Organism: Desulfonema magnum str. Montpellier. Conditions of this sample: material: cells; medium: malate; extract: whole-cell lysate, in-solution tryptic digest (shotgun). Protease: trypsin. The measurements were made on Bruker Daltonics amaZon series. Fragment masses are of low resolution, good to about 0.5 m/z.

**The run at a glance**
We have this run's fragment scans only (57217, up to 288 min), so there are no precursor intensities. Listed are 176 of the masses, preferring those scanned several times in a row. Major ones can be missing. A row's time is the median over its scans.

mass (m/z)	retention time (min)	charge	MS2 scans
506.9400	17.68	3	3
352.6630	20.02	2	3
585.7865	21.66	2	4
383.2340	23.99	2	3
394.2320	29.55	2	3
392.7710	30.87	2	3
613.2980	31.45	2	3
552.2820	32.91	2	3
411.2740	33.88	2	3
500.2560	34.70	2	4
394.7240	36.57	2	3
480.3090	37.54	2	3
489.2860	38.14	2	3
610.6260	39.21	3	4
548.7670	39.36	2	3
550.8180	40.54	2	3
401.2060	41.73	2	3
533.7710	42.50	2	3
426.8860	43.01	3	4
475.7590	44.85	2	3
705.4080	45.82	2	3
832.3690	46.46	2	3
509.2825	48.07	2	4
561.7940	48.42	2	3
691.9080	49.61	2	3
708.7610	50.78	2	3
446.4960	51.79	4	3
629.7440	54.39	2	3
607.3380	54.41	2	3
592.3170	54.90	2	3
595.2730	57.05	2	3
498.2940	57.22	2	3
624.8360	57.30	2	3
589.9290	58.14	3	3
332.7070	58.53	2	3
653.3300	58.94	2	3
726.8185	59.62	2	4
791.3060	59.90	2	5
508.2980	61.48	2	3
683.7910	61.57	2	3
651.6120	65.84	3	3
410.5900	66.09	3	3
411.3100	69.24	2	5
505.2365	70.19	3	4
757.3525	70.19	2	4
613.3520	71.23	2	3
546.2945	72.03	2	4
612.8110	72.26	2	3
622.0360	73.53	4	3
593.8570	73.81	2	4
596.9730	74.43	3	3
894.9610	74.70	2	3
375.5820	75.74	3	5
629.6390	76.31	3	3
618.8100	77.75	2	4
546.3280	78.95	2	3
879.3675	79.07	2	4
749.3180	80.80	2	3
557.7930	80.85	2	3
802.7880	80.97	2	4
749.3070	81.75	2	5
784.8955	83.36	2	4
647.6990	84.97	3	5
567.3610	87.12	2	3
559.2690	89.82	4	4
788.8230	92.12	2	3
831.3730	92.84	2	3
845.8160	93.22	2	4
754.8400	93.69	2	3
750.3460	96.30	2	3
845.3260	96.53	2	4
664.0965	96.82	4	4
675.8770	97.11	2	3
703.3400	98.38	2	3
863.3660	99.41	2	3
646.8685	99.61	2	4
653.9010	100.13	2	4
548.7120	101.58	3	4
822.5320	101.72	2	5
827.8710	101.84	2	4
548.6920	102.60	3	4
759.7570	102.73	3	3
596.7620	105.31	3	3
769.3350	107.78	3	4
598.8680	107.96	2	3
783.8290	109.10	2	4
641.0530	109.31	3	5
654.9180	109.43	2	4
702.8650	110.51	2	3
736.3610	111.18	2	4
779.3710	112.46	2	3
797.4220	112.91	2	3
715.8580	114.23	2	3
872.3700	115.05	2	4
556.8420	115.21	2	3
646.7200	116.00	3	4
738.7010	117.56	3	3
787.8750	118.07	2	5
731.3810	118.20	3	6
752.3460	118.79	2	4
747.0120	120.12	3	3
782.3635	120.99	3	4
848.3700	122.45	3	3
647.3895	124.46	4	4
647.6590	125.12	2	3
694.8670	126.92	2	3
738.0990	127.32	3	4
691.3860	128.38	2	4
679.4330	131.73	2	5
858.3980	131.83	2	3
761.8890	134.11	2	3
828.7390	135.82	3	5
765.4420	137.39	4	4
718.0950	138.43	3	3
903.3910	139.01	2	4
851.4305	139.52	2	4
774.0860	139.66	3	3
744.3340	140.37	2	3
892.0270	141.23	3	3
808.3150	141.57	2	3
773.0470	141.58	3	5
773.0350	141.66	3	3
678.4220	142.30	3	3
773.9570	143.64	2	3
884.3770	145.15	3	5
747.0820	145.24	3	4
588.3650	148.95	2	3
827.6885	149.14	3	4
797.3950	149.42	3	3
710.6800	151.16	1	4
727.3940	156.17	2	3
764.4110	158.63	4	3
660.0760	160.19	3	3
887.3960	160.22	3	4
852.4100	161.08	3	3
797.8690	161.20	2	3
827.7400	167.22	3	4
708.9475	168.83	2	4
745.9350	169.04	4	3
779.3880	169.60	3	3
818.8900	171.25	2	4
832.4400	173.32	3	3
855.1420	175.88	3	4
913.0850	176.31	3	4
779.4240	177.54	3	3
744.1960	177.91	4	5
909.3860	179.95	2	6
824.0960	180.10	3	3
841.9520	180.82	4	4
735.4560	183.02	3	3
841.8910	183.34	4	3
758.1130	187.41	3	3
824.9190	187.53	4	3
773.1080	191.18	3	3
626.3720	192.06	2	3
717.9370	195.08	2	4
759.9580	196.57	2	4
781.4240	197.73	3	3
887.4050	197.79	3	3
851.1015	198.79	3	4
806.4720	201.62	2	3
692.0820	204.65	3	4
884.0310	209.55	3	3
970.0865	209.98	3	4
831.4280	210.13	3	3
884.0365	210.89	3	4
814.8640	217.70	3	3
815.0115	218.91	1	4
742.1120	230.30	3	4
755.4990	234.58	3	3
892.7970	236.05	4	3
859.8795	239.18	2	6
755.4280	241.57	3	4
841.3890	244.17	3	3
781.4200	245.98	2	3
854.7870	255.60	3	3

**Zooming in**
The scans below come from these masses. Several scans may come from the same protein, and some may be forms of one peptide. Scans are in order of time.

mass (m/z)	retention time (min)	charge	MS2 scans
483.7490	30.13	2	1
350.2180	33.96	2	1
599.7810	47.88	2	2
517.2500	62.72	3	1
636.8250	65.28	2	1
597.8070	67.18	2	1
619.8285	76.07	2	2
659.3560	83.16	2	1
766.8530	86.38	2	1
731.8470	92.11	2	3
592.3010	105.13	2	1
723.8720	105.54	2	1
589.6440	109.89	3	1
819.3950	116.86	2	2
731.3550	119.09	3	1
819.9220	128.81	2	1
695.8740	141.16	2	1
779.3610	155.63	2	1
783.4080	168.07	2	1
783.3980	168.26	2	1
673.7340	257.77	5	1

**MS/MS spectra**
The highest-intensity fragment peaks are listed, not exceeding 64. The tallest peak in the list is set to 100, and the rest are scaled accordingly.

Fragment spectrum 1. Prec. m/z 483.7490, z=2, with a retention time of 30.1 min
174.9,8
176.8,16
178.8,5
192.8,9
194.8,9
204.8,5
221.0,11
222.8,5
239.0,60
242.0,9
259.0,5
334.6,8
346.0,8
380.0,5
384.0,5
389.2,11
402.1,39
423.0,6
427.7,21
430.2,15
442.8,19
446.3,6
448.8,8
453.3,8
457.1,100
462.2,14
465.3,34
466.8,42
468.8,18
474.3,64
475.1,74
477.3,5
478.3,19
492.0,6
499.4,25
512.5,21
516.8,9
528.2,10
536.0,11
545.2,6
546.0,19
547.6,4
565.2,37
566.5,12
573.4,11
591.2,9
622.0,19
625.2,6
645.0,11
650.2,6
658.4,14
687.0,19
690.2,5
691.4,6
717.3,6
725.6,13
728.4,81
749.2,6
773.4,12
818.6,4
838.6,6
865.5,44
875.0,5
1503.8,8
Putative peptide: THYYGGIR (99%)
Protein: M18 family aminopeptidase (dnm_052650, A0A975BQI3)
Labelled peaks:
m/z 174.9: y1
m/z 565.2: y5
m/z 728.4: y6
m/z 865.5: y7
m/z 239.0: b2
m/z 221.0: b2-H2O
m/z 384.0: b3-H2O
m/z 402.1: y4 or b3
m/z 475.1: parent-H2O²⁺

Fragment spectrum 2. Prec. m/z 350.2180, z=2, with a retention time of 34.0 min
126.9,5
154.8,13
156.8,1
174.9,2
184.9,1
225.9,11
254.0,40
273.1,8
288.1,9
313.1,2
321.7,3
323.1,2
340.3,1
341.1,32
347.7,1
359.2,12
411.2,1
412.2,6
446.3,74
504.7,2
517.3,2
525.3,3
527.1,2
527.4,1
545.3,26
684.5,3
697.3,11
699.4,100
Putative peptide: GPVSALR (99%)
Protein: GAF domain-containing protein (dnm_049550, A0A975BPD6)
Labelled peaks:
m/z 288.1: y2
m/z 359.2: y3
m/z 446.3: y4
m/z 545.3: y5
m/z 273.1: y5²⁺
m/z 321.7: y6²⁺
m/z 254.0: b3
m/z 412.2: b5
m/z 525.3: b6
m/z 323.1: b4-H2O
m/z 126.9: a2

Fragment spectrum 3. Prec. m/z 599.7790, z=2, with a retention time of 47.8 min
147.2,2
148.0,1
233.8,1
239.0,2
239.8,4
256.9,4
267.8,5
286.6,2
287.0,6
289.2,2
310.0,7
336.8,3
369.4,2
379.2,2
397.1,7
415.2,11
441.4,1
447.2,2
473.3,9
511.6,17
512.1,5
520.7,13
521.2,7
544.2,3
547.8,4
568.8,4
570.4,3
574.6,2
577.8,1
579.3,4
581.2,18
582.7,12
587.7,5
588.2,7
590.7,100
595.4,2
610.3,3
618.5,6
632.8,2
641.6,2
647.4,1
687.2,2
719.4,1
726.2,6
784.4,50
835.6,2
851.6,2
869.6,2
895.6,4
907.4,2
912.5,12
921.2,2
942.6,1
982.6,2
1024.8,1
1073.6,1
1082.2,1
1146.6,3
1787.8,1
Putative peptide: GTQQPVDYYK (99%)
Protein: 2-hydroxyglutaryl-CoA dehydratase, D-component (dnm_025890, A0A975GME0)
Labelled peaks:
m/z 310.0: y2
m/z 473.3: y3
m/z 588.2: y4
m/z 784.4: y6
m/z 912.5: y7
m/z 520.7: y8²⁺
m/z 287.0: b3
m/z 415.2: b4
m/z 512.1: b5
m/z 726.2: b7
m/z 511.6: y8-H2O²⁺
m/z 397.1: b4-H2O
m/z 590.7: parent-H2O²⁺

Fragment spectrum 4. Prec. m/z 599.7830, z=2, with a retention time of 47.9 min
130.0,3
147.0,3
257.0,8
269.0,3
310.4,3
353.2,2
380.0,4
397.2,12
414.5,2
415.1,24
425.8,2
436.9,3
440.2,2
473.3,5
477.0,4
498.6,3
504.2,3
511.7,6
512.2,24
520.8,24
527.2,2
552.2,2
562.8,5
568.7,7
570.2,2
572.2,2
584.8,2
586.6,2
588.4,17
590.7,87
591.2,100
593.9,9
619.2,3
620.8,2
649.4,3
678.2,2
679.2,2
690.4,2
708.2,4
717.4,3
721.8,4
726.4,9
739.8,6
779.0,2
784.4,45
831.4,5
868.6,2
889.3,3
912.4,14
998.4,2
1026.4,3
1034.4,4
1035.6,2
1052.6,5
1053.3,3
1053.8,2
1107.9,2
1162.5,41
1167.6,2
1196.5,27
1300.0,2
Same precursor as scan 3 and at about the same time. Recurring here: scan 3's b5, b7, y2, y3, y4, y6, y7 and y8²⁺.
Putative peptide: GTQQPVDYYK (99%)
Protein: 2-hydroxyglutaryl-CoA dehydratase, D-component (dnm_025890, A0A975GME0)
Labelled peaks:
m/z 147.0: y1
m/z 310.4: y2
m/z 473.3: y3
m/z 588.4: y4
m/z 784.4: y6
m/z 912.4: y7
m/z 520.8: y8²⁺
m/z 415.1: b4
m/z 512.2: b5
m/z 726.4: b7
m/z 889.3: b8
m/z 1052.6: b9
m/z 130.0: y1-NH3
m/z 570.2: y4-H2O
m/z 397.2: b4-H2O
m/z 1034.4: b9-H2O
m/z 591.2: parent-H2O²⁺

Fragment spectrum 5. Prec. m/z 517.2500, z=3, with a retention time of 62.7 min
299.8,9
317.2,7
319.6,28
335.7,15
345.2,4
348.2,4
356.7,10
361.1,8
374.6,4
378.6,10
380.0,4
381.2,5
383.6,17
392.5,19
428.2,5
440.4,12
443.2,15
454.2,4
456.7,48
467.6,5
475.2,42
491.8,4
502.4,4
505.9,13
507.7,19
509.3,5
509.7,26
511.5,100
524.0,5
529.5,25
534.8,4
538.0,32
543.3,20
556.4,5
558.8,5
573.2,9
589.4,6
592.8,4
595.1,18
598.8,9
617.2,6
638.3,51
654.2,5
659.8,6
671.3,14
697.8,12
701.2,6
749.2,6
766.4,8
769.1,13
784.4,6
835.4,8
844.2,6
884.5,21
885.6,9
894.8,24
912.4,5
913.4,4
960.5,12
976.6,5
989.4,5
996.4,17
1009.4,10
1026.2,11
Putative peptide: QHELYLQYNEGR (99%)
Protein: Quinone interacting membrane bound oxidoreductase, subunit B (qmoB, A0A975BTP3)
Labelled peaks:
m/z 361.1: y3
m/z 475.2: y4
m/z 638.3: y5
m/z 319.6: y5²⁺
m/z 766.4: y6
m/z 440.4: y7²⁺
m/z 671.3: b5
m/z 784.4: b6
m/z 912.4: b7
m/z 456.7: b7²⁺
m/z 538.0: b8²⁺
m/z 595.1: b9²⁺
m/z 659.8: b10²⁺
m/z 529.5: b8-H2O²⁺
m/z 383.6: y6²⁺ or b6-H2O²⁺
m/z 511.5: parent-H2O³⁺

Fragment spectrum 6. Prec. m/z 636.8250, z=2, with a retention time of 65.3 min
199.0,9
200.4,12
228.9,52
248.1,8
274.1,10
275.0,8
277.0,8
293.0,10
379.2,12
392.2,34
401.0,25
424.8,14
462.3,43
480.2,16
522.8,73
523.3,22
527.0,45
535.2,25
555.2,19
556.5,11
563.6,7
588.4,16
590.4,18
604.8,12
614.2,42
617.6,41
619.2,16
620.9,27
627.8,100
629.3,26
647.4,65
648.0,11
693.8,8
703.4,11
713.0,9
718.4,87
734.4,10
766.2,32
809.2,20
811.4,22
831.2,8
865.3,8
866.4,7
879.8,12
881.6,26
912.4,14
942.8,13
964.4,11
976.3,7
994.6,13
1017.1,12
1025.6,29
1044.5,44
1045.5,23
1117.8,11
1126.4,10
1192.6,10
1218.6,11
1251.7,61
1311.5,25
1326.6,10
Putative peptide: VEYYAGQTLTK (99%)
Protein: C4-TRAP dicarboxylate transporter periplasmatic binding protein (dctP2, A0A975BSS9)
Labelled peaks:
m/z 248.1: y2
m/z 462.3: y4
m/z 590.4: y5
m/z 647.4: y6
m/z 718.4: y7
m/z 881.6: y8
m/z 1044.5: y9
m/z 522.8: y9²⁺
m/z 228.9: b2
m/z 392.2: b3
m/z 555.2: b4
m/z 811.4: b7
m/z 912.4: b8
m/z 1025.6: b9
m/z 1126.4: b10
m/z 627.8: parent-H2O²⁺
m/z 1045.5: y9+i

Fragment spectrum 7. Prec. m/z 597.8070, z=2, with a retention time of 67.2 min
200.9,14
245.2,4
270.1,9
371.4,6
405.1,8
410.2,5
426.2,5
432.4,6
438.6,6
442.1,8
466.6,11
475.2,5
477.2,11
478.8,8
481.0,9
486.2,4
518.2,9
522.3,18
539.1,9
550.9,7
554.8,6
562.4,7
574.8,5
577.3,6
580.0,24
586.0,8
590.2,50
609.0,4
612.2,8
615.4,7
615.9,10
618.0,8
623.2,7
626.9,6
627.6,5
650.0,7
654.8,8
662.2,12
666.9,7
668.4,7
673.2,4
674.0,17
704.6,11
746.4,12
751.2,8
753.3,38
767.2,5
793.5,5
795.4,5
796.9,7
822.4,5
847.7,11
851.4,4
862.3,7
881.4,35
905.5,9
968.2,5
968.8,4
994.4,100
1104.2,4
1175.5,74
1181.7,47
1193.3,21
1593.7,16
Putative peptide: SLIGAYGQDDR (99%)
Protein: M18 family aminopeptidase (dnm_052650, A0A975BQI3)
Labelled peaks:
m/z 405.1: y3
m/z 590.2: y5
m/z 753.3: y6
m/z 881.4: y8
m/z 994.4: y9
m/z 200.9: b2
m/z 371.4: b4
m/z 442.1: b5
m/z 662.2: b7
m/z 905.5: b9
m/z 577.3: a6

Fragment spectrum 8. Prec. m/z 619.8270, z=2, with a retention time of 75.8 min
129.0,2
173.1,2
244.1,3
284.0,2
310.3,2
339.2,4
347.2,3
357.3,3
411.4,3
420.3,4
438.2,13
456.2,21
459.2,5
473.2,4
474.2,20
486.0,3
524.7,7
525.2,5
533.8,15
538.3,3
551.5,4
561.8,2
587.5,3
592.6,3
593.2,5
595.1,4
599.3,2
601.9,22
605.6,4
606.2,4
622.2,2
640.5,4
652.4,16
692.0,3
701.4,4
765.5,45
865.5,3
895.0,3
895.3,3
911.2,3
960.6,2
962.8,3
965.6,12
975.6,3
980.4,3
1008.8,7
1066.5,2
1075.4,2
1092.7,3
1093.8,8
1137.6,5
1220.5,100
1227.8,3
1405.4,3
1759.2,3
Putative peptide: TATTVINEVYK (99%)
Protein: C4-TRAP dicarboxylate transporter periplasmatic binding protein (dctP2, A0A975BSS9)
Labelled peaks:
m/z 310.3: y2
m/z 538.3: y4
m/z 652.4: y5
m/z 765.5: y6
m/z 965.6: y8
m/z 1066.5: y9
m/z 533.8: y9²⁺
m/z 1137.6: y10
m/z 173.1: b2
m/z 474.2: b5
m/z 701.4: b7
m/z 1092.7: b10
m/z 357.3: b4-H2O
m/z 456.2: b5-H2O
m/z 347.2: a4

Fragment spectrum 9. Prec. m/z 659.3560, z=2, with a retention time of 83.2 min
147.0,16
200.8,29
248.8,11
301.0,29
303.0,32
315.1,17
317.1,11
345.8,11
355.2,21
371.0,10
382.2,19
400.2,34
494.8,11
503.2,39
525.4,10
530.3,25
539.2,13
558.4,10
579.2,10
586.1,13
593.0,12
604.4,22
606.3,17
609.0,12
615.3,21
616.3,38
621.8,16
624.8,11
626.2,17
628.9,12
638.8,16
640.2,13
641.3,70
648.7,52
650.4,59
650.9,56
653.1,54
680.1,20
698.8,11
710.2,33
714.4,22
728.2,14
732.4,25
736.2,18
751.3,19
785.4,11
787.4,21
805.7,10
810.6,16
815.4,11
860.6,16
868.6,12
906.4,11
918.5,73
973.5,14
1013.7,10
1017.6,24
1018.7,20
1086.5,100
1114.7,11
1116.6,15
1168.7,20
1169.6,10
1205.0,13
Putative peptide: SNVVWQTGELGK (99%)
Protein: M18 family aminopeptidase (dnm_052650, A0A975BQI3)
Labelled peaks:
m/z 147.0: y1
m/z 317.1: y3
m/z 503.2: y5
m/z 604.4: y6
m/z 303.0: y6²⁺
m/z 732.4: y7
m/z 918.5: y8
m/z 1017.6: y9
m/z 1116.6: y10
m/z 301.0: b3
m/z 400.2: b4
m/z 714.4: b6
m/z 815.4: b7
m/z 1114.7: b10
m/z 382.2: b4-H2O
m/z 558.4: a5
m/z 650.4: parent-H2O²⁺

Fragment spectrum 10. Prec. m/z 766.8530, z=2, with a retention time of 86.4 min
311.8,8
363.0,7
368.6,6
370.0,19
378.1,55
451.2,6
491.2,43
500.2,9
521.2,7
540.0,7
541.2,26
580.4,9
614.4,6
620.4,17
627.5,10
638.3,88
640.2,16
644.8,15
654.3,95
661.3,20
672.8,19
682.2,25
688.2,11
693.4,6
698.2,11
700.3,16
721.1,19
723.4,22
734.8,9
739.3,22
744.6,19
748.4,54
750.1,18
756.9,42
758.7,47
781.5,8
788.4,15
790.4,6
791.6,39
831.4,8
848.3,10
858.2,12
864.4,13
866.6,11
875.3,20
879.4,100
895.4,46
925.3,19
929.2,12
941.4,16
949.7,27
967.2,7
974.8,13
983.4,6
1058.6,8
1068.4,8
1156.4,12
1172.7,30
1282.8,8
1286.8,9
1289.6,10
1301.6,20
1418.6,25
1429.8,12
Compared with scan 5, this peptide measures about 17.04 Da lighter. Recurring here: that scan's y5. Moved by the same mass: scan 5's b5 to 654.3, b7 to 895.4.
Putative peptide: [-17.0265]-QHELYLQYNEGR (98%)
Protein: Quinone interacting membrane bound oxidoreductase, subunit B (qmoB, A0A975BTP3)
Labelled peaks:
m/z 638.3: y5
m/z 879.4: y7
m/z 378.1: b3
m/z 491.2: b4
m/z 654.3: b5
m/z 895.4: b7
m/z 1058.6: b8
m/z 1172.7: b9
m/z 1301.6: b10
m/z 620.4: y5-H2O
m/z 758.7: parent-NH3²⁺

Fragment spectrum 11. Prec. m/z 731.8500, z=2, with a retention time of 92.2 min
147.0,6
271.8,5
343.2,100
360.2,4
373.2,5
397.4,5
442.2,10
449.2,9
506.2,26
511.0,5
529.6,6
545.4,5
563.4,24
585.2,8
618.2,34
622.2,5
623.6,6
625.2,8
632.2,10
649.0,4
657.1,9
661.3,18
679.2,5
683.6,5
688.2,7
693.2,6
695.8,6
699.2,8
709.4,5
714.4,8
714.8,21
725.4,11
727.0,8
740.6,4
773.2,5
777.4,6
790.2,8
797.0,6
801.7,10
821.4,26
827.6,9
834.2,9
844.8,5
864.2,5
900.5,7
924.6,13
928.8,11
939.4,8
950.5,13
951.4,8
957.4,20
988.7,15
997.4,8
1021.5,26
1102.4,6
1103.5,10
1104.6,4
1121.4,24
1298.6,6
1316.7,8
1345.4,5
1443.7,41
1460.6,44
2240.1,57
Putative peptide: DLGGVAEEEGYPVK (99%)
Protein: Quinone interacting membrane bound oxidoreductase, subunit B (qmoB, A0A975BTP3)
Labelled peaks:
m/z 147.0: y1
m/z 343.2: y3
m/z 506.2: y4
m/z 563.4: y5
m/z 821.4: y7
m/z 950.5: y8
m/z 1021.5: y9
m/z 618.2: y12²⁺
m/z 442.2: b5
m/z 900.5: b9
m/z 957.4: b10
m/z 1316.7: b13
m/z 545.4: y5-H2O
m/z 1103.5: y10-NH3
m/z 939.4: b10-H2O
m/z 1298.6: b13-H2O
m/z 951.4: y8+i
m/z 1104.6: y10-NH3+i

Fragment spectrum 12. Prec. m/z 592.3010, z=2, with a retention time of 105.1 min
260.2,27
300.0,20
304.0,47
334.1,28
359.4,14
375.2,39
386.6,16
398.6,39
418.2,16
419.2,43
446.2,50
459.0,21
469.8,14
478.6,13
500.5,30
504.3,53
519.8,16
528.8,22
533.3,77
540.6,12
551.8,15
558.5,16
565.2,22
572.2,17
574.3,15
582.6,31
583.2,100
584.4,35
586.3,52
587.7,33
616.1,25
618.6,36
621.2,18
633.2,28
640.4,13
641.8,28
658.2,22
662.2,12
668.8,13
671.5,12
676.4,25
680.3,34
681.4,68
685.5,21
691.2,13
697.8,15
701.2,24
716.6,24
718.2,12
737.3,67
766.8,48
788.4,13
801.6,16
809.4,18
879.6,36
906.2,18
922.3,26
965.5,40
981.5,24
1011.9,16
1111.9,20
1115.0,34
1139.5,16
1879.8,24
Putative peptide: AFDLGFSAAER (99%)
Protein: Indolepyruvate oxidoreductase subunit IorB (dnm_055670, A0A975BPZ4)
Labelled peaks:
m/z 304.0: y2
m/z 375.2: y3
m/z 446.2: y4
m/z 533.3: y5
m/z 680.3: y6
m/z 737.3: y7
m/z 965.5: y9
m/z 334.1: b3
m/z 504.3: b5
m/z 809.4: b8
m/z 662.2: y6-H2O
m/z 633.2: b6-H2O
m/z 419.2: a4
m/z 981.5: a10
m/z 583.2: parent-H2O²⁺

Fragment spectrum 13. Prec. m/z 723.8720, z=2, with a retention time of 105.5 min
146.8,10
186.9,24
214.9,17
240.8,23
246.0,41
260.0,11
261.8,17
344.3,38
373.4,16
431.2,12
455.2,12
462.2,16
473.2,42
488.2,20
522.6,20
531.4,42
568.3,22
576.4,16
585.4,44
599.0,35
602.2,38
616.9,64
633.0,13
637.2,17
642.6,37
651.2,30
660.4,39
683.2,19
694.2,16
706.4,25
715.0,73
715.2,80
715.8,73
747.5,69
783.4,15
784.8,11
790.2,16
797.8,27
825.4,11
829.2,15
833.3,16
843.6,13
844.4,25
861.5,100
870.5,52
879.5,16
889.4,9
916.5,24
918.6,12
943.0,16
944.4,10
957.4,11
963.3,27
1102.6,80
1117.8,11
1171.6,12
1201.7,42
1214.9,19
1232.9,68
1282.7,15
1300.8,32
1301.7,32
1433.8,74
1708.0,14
Putative peptide: TIEEINSEWVVK (99%)
Protein: C4-TRAP dicarboxylate transporter periplasmatic binding protein (dctP2, A0A975BSS9)
Labelled peaks:
m/z 531.4: y4
m/z 660.4: y5
m/z 747.5: y6
m/z 861.5: y7
m/z 431.2: y7²⁺
m/z 616.9: y10²⁺
m/z 344.3: b3
m/z 473.2: b4
m/z 916.5: b8
m/z 1102.6: b9
m/z 1201.7: b10
m/z 1300.8: b11
m/z 844.4: y7-NH3
m/z 455.2: b4-H2O
m/z 568.3: b5-H2O
m/z 1282.7: b11-H2O
m/z 715.2: parent-H2O²⁺
m/z 1301.7: b11+i

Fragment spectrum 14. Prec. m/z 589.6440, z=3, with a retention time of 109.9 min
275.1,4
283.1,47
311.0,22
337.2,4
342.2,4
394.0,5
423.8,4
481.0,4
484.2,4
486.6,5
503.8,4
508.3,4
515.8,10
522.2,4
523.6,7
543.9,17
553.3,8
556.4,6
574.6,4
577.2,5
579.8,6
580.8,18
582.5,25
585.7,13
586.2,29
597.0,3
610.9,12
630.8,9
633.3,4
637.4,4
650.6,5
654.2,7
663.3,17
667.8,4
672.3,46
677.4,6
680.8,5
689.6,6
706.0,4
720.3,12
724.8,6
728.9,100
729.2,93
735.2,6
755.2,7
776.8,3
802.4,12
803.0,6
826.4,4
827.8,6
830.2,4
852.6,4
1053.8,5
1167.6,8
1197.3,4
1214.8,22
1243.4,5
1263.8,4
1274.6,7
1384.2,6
Putative peptide: YFLEQGNEIIGLDKK (99%)
Protein: C4-TRAP dicarboxylate transporter periplasmatic binding protein (dctP2, A0A975BSS9)
Labelled peaks:
m/z 275.1: y2
m/z 394.0: y7²⁺
m/z 543.9: y10²⁺
m/z 1214.8: y11
m/z 672.3: y12²⁺
m/z 728.9: y13²⁺
m/z 311.0: b2
m/z 553.3: b4
m/z 852.6: b7
m/z 689.6: b12²⁺
m/z 283.1: a2
m/z 663.3: b5-H2O or y12-H2O²⁺
m/z 720.3: b6-H2O or y13-H2O²⁺

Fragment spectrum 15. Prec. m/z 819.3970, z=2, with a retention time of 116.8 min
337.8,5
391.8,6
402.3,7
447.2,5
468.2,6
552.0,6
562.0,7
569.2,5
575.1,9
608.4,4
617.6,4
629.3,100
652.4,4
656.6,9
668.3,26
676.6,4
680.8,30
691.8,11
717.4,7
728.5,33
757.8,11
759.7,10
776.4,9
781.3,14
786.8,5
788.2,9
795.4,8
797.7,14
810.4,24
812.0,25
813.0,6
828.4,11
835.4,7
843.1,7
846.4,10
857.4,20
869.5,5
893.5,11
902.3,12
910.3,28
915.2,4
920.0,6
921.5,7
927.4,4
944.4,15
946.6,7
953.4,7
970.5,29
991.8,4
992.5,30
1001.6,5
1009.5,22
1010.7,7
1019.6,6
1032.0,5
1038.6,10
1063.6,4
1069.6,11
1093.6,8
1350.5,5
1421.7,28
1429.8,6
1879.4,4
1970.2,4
Putative peptide: YNQYVIEVPEDIR (99%)
Protein: Quinolinate synthase (nadA, A0A975BN68)
Labelled peaks:
m/z 629.3: y5
m/z 728.5: y6
m/z 857.4: y7
m/z 970.5: y8
m/z 1069.6: y9
m/z 680.8: y11²⁺
m/z 569.2: b4
m/z 668.3: b5
m/z 781.3: b6
m/z 910.3: b7
m/z 1009.5: b8
m/z 1350.5: b11
m/z 953.4: y8-NH3
m/z 893.5: b7-NH3
m/z 992.5: b8-NH3
m/z 810.4: parent-H2O²⁺
m/z 1010.7: b8+i

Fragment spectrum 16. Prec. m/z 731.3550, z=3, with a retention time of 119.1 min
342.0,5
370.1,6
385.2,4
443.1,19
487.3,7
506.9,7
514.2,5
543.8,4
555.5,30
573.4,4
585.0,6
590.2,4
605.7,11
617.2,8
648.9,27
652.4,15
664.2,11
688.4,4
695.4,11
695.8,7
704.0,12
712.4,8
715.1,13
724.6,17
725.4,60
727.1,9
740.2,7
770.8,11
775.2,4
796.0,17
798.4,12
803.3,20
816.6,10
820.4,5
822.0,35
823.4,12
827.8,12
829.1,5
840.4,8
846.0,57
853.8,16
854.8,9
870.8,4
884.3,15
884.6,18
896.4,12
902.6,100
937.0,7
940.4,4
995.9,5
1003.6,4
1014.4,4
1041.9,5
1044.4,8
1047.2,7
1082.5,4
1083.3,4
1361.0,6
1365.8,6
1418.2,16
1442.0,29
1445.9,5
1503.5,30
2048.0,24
Putative peptide: GSGWVDYMWPKPGEEAPSAK (90%)
Protein: Double Cache 2 domain-containing protein (dnm_043390, A0A975BMP2)
Labelled peaks:
m/z 443.1: y9²⁺
m/z 648.9: y12²⁺
m/z 853.8: y15²⁺
m/z 902.6: y16²⁺
m/z 995.9: y17²⁺
m/z 2048.0: y18
m/z 712.4: y19³⁺
m/z 487.3: b5
m/z 896.4: b8
m/z 1082.5: b9
m/z 590.2: b10²⁺
m/z 385.2: y4-NH3
m/z 370.1: b4-H2O
m/z 1014.4: b19-H2O²⁺
m/z 796.0: y14²⁺ or b14²⁺
m/z 725.4: parent-H2O³⁺

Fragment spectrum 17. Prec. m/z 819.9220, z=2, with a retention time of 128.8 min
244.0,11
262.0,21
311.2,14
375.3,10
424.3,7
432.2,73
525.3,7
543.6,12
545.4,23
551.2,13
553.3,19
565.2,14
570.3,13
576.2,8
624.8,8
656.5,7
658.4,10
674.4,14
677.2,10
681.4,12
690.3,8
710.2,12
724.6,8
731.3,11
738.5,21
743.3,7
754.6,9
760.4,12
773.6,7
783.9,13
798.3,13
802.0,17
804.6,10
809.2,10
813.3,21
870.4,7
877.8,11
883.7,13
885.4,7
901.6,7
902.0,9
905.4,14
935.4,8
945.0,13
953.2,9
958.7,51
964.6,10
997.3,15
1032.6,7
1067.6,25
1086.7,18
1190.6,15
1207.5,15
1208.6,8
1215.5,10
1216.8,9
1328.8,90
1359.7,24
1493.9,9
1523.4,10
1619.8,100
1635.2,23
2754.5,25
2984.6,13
Compared with scan 14, this peptide measures about 128.08 Da lighter. Shared peaks include that scan's b2 and b4. Moved by the same mass: scan 14's y11 to 1086.7 (y10 here).
Putative peptide: YFLEQGNEIIGLDK (99%)
Protein: C4-TRAP dicarboxylate transporter periplasmatic binding protein (dctP2, A0A975BSS9)
Labelled peaks:
m/z 262.0: y2
m/z 375.3: y3
m/z 432.2: y4
m/z 545.4: y5
m/z 658.4: y6
m/z 901.6: y8
m/z 958.7: y9
m/z 1086.7: y10
m/z 1215.5: y11
m/z 1328.8: y12
m/z 311.2: b2
m/z 424.3: b3
m/z 553.3: b4
m/z 681.4: b5
m/z 738.5: b6
m/z 1207.5: b10
m/z 244.0: y2-H2O
m/z 964.6: b8-NH3
m/z 1190.6: b10-NH3
m/z 1359.7: b12-H2O
m/z 525.3: a4
m/z 710.2: a6
m/z 1208.6: b10+i

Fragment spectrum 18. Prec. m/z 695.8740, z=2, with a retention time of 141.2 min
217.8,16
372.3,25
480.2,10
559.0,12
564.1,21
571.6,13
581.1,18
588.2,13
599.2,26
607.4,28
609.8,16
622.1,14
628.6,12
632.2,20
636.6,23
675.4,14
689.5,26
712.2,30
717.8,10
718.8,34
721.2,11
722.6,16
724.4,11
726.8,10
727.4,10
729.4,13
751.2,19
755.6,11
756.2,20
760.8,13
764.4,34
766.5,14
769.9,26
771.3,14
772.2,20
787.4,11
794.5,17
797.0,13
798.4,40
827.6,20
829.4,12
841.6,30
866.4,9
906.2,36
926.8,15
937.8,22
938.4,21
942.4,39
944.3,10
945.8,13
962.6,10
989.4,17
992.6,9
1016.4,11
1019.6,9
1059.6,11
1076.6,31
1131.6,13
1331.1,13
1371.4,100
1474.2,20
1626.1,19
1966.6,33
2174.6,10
Putative peptide: GMDFIDINLGPAK (90%)
Protein: Pterin-binding domain-containing protein (dnm_013350, A0A975BHW6)
Labelled peaks:
m/z 217.8: y2
m/z 372.3: y4
m/z 599.2: y6
m/z 712.2: y7
m/z 827.6: y8
m/z 564.1: b5
m/z 906.2: b8
m/z 1019.6: b9
m/z 1076.6: b10

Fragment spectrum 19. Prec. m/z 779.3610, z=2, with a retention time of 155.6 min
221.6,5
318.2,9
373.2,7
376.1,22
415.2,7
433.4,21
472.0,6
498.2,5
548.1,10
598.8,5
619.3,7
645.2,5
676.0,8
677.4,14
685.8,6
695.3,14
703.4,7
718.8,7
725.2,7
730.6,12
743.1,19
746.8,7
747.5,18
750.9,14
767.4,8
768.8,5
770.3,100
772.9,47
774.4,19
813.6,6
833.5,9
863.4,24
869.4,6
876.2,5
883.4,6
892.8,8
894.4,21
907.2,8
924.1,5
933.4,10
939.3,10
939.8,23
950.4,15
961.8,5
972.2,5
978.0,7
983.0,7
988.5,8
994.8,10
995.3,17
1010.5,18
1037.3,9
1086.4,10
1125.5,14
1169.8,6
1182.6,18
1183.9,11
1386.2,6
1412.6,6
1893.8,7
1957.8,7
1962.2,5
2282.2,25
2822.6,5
Putative peptide: GFLVMFDEWGTQK (99%)
Protein: Small ribosomal subunit protein bS6 (rpsF, A0A975BK41)
Labelled peaks:
m/z 376.1: y3
m/z 433.4: y4
m/z 619.3: y5
m/z 863.4: y7
m/z 1010.5: y8
m/z 750.9: y12²⁺
m/z 318.2: b3
m/z 548.1: b5
m/z 695.3: b6
m/z 939.3: b8
m/z 1125.5: b9
m/z 1182.6: b10
m/z 415.2: y4-H2O
m/z 677.4: b6-H2O or y11²⁺
m/z 770.3: parent-H2O²⁺

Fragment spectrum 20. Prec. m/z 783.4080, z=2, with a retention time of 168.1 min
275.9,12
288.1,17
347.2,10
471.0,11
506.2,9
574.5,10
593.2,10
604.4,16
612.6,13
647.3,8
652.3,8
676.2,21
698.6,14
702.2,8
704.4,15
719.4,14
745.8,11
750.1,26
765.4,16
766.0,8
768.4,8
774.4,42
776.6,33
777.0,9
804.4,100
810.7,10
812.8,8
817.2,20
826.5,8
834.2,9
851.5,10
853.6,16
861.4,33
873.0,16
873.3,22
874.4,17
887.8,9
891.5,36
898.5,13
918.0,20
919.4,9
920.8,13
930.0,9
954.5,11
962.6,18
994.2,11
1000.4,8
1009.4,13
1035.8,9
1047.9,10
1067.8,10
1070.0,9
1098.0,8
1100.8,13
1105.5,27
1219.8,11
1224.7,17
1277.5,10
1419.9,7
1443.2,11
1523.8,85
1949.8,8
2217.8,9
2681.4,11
Putative peptide: EIVDFTVSTLNSLQ (99%)
Protein: C4-TRAP dicarboxylate transporter periplasmatic binding protein (dctP2, A0A975BSS9)
Labelled peaks:
m/z 347.2: y3
m/z 574.5: y5
m/z 861.4: y8
m/z 962.6: y9
m/z 1224.7: y11
m/z 604.4: b5
m/z 804.4: b7
m/z 891.5: b8
m/z 1105.5: b10
m/z 774.4: parent-H2O²⁺

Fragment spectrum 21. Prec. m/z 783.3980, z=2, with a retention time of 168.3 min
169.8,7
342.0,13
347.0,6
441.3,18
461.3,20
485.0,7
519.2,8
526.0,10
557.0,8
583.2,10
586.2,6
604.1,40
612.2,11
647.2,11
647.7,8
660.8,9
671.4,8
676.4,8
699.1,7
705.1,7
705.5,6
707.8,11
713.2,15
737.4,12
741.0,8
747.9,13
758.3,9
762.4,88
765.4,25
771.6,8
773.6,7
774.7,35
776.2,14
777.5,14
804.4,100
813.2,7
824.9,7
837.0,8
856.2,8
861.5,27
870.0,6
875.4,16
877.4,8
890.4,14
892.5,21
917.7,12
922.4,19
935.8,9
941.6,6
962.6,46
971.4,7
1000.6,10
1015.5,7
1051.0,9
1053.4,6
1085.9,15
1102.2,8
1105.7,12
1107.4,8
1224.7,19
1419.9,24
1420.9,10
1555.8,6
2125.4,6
The same precursor as scan 20 and at about the same time. Recurring here: scan 20's b5, b7, b10, y3, y8, y9 and y11.
Putative peptide: EIVDFTVSTLNSLQ (98%)
Protein: C4-TRAP dicarboxylate transporter periplasmatic binding protein (dctP2, A0A975BSS9)
Labelled peaks:
m/z 347.0: y3
m/z 461.3: y4
m/z 762.4: y7
m/z 861.5: y8
m/z 962.6: y9
m/z 1224.7: y11
m/z 342.0: b3
m/z 604.1: b5
m/z 705.5: b6
m/z 804.4: b7
m/z 1105.7: b10
m/z 1419.9: b13
m/z 586.2: b5-H2O
m/z 774.7: parent-H2O²⁺
m/z 1420.9: b13+i

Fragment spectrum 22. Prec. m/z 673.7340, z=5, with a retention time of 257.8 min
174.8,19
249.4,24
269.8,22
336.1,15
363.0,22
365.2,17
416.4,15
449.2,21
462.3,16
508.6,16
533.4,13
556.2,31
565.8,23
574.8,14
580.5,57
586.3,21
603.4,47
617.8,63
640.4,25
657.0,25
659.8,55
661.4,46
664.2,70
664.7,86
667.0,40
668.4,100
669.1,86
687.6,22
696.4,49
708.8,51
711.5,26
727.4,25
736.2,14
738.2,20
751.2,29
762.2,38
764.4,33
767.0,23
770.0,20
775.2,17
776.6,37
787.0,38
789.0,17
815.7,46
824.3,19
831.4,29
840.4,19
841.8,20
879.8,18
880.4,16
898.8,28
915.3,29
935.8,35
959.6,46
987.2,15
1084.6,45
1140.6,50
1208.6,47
Putative peptide: no reliable match

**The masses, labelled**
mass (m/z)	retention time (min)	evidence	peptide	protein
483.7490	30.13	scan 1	THYYGGIR	M18 family aminopeptidase (A0A975BQI3)
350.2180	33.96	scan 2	GPVSALR	GAF domain-containing protein (A0A975BPD6)
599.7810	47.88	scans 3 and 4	GTQQPVDYYK	2-hydroxyglutaryl-CoA dehydratase, D-component (A0A975GME0)
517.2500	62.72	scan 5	QHELYLQYNEGR	qmoB
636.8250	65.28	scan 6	VEYYAGQTLTK	dctP2
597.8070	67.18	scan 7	SLIGAYGQDDR	M18 family aminopeptidase (A0A975BQI3)
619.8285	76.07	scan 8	TATTVINEVYK	dctP2
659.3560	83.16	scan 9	SNVVWQTGELGK	M18 family aminopeptidase (A0A975BQI3)
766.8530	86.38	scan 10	[-17.0265]-QHELYLQYNEGR	qmoB
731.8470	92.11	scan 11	DLGGVAEEEGYPVK	qmoB
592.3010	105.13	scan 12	AFDLGFSAAER	Indolepyruvate oxidoreductase subunit IorB (A0A975BPZ4)
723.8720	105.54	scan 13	TIEEINSEWVVK	dctP2
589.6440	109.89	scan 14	YFLEQGNEIIGLDKK	dctP2
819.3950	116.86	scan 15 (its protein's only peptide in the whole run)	YNQYVIEVPEDIR	nadA (rests on one peptide)
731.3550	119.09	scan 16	GSGWVDYMWPKPGEEAPSAK	Double Cache 2 domain-containing protein (A0A975BMP2)
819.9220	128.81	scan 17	YFLEQGNEIIGLDK	dctP2
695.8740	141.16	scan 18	GMDFIDINLGPAK	Pterin-binding domain-containing protein (A0A975BHW6)
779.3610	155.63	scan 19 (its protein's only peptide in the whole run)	GFLVMFDEWGTQK	rpsF (rests on one peptide)
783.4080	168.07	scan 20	EIVDFTVSTLNSLQ	dctP2
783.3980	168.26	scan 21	EIVDFTVSTLNSLQ	dctP2
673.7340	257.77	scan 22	unassigned	-

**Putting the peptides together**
- Scans 1, 7 and 9: 3 peptides of M18 family aminopeptidase (dnm_052650, A0A975BQI3). These scans cover residues 135-142, 264-274 and 407-418 of its 475 residues.
- Scans 5, 10 and 11: 2 peptides of Quinone interacting membrane bound oxidoreductase, subunit B (qmoB, A0A975BTP3). These scans cover residues 23-36 and 275-286 of its 778 residues.
- Scans 6, 8, 13, 14, 17, 20 and 21: 6 peptides of C4-TRAP dicarboxylate transporter periplasmatic binding protein (dctP2, A0A975BSS9). These scans cover residues 65-75, 119-129, 257-268, 283-297 and 326-339 of its 339 residues.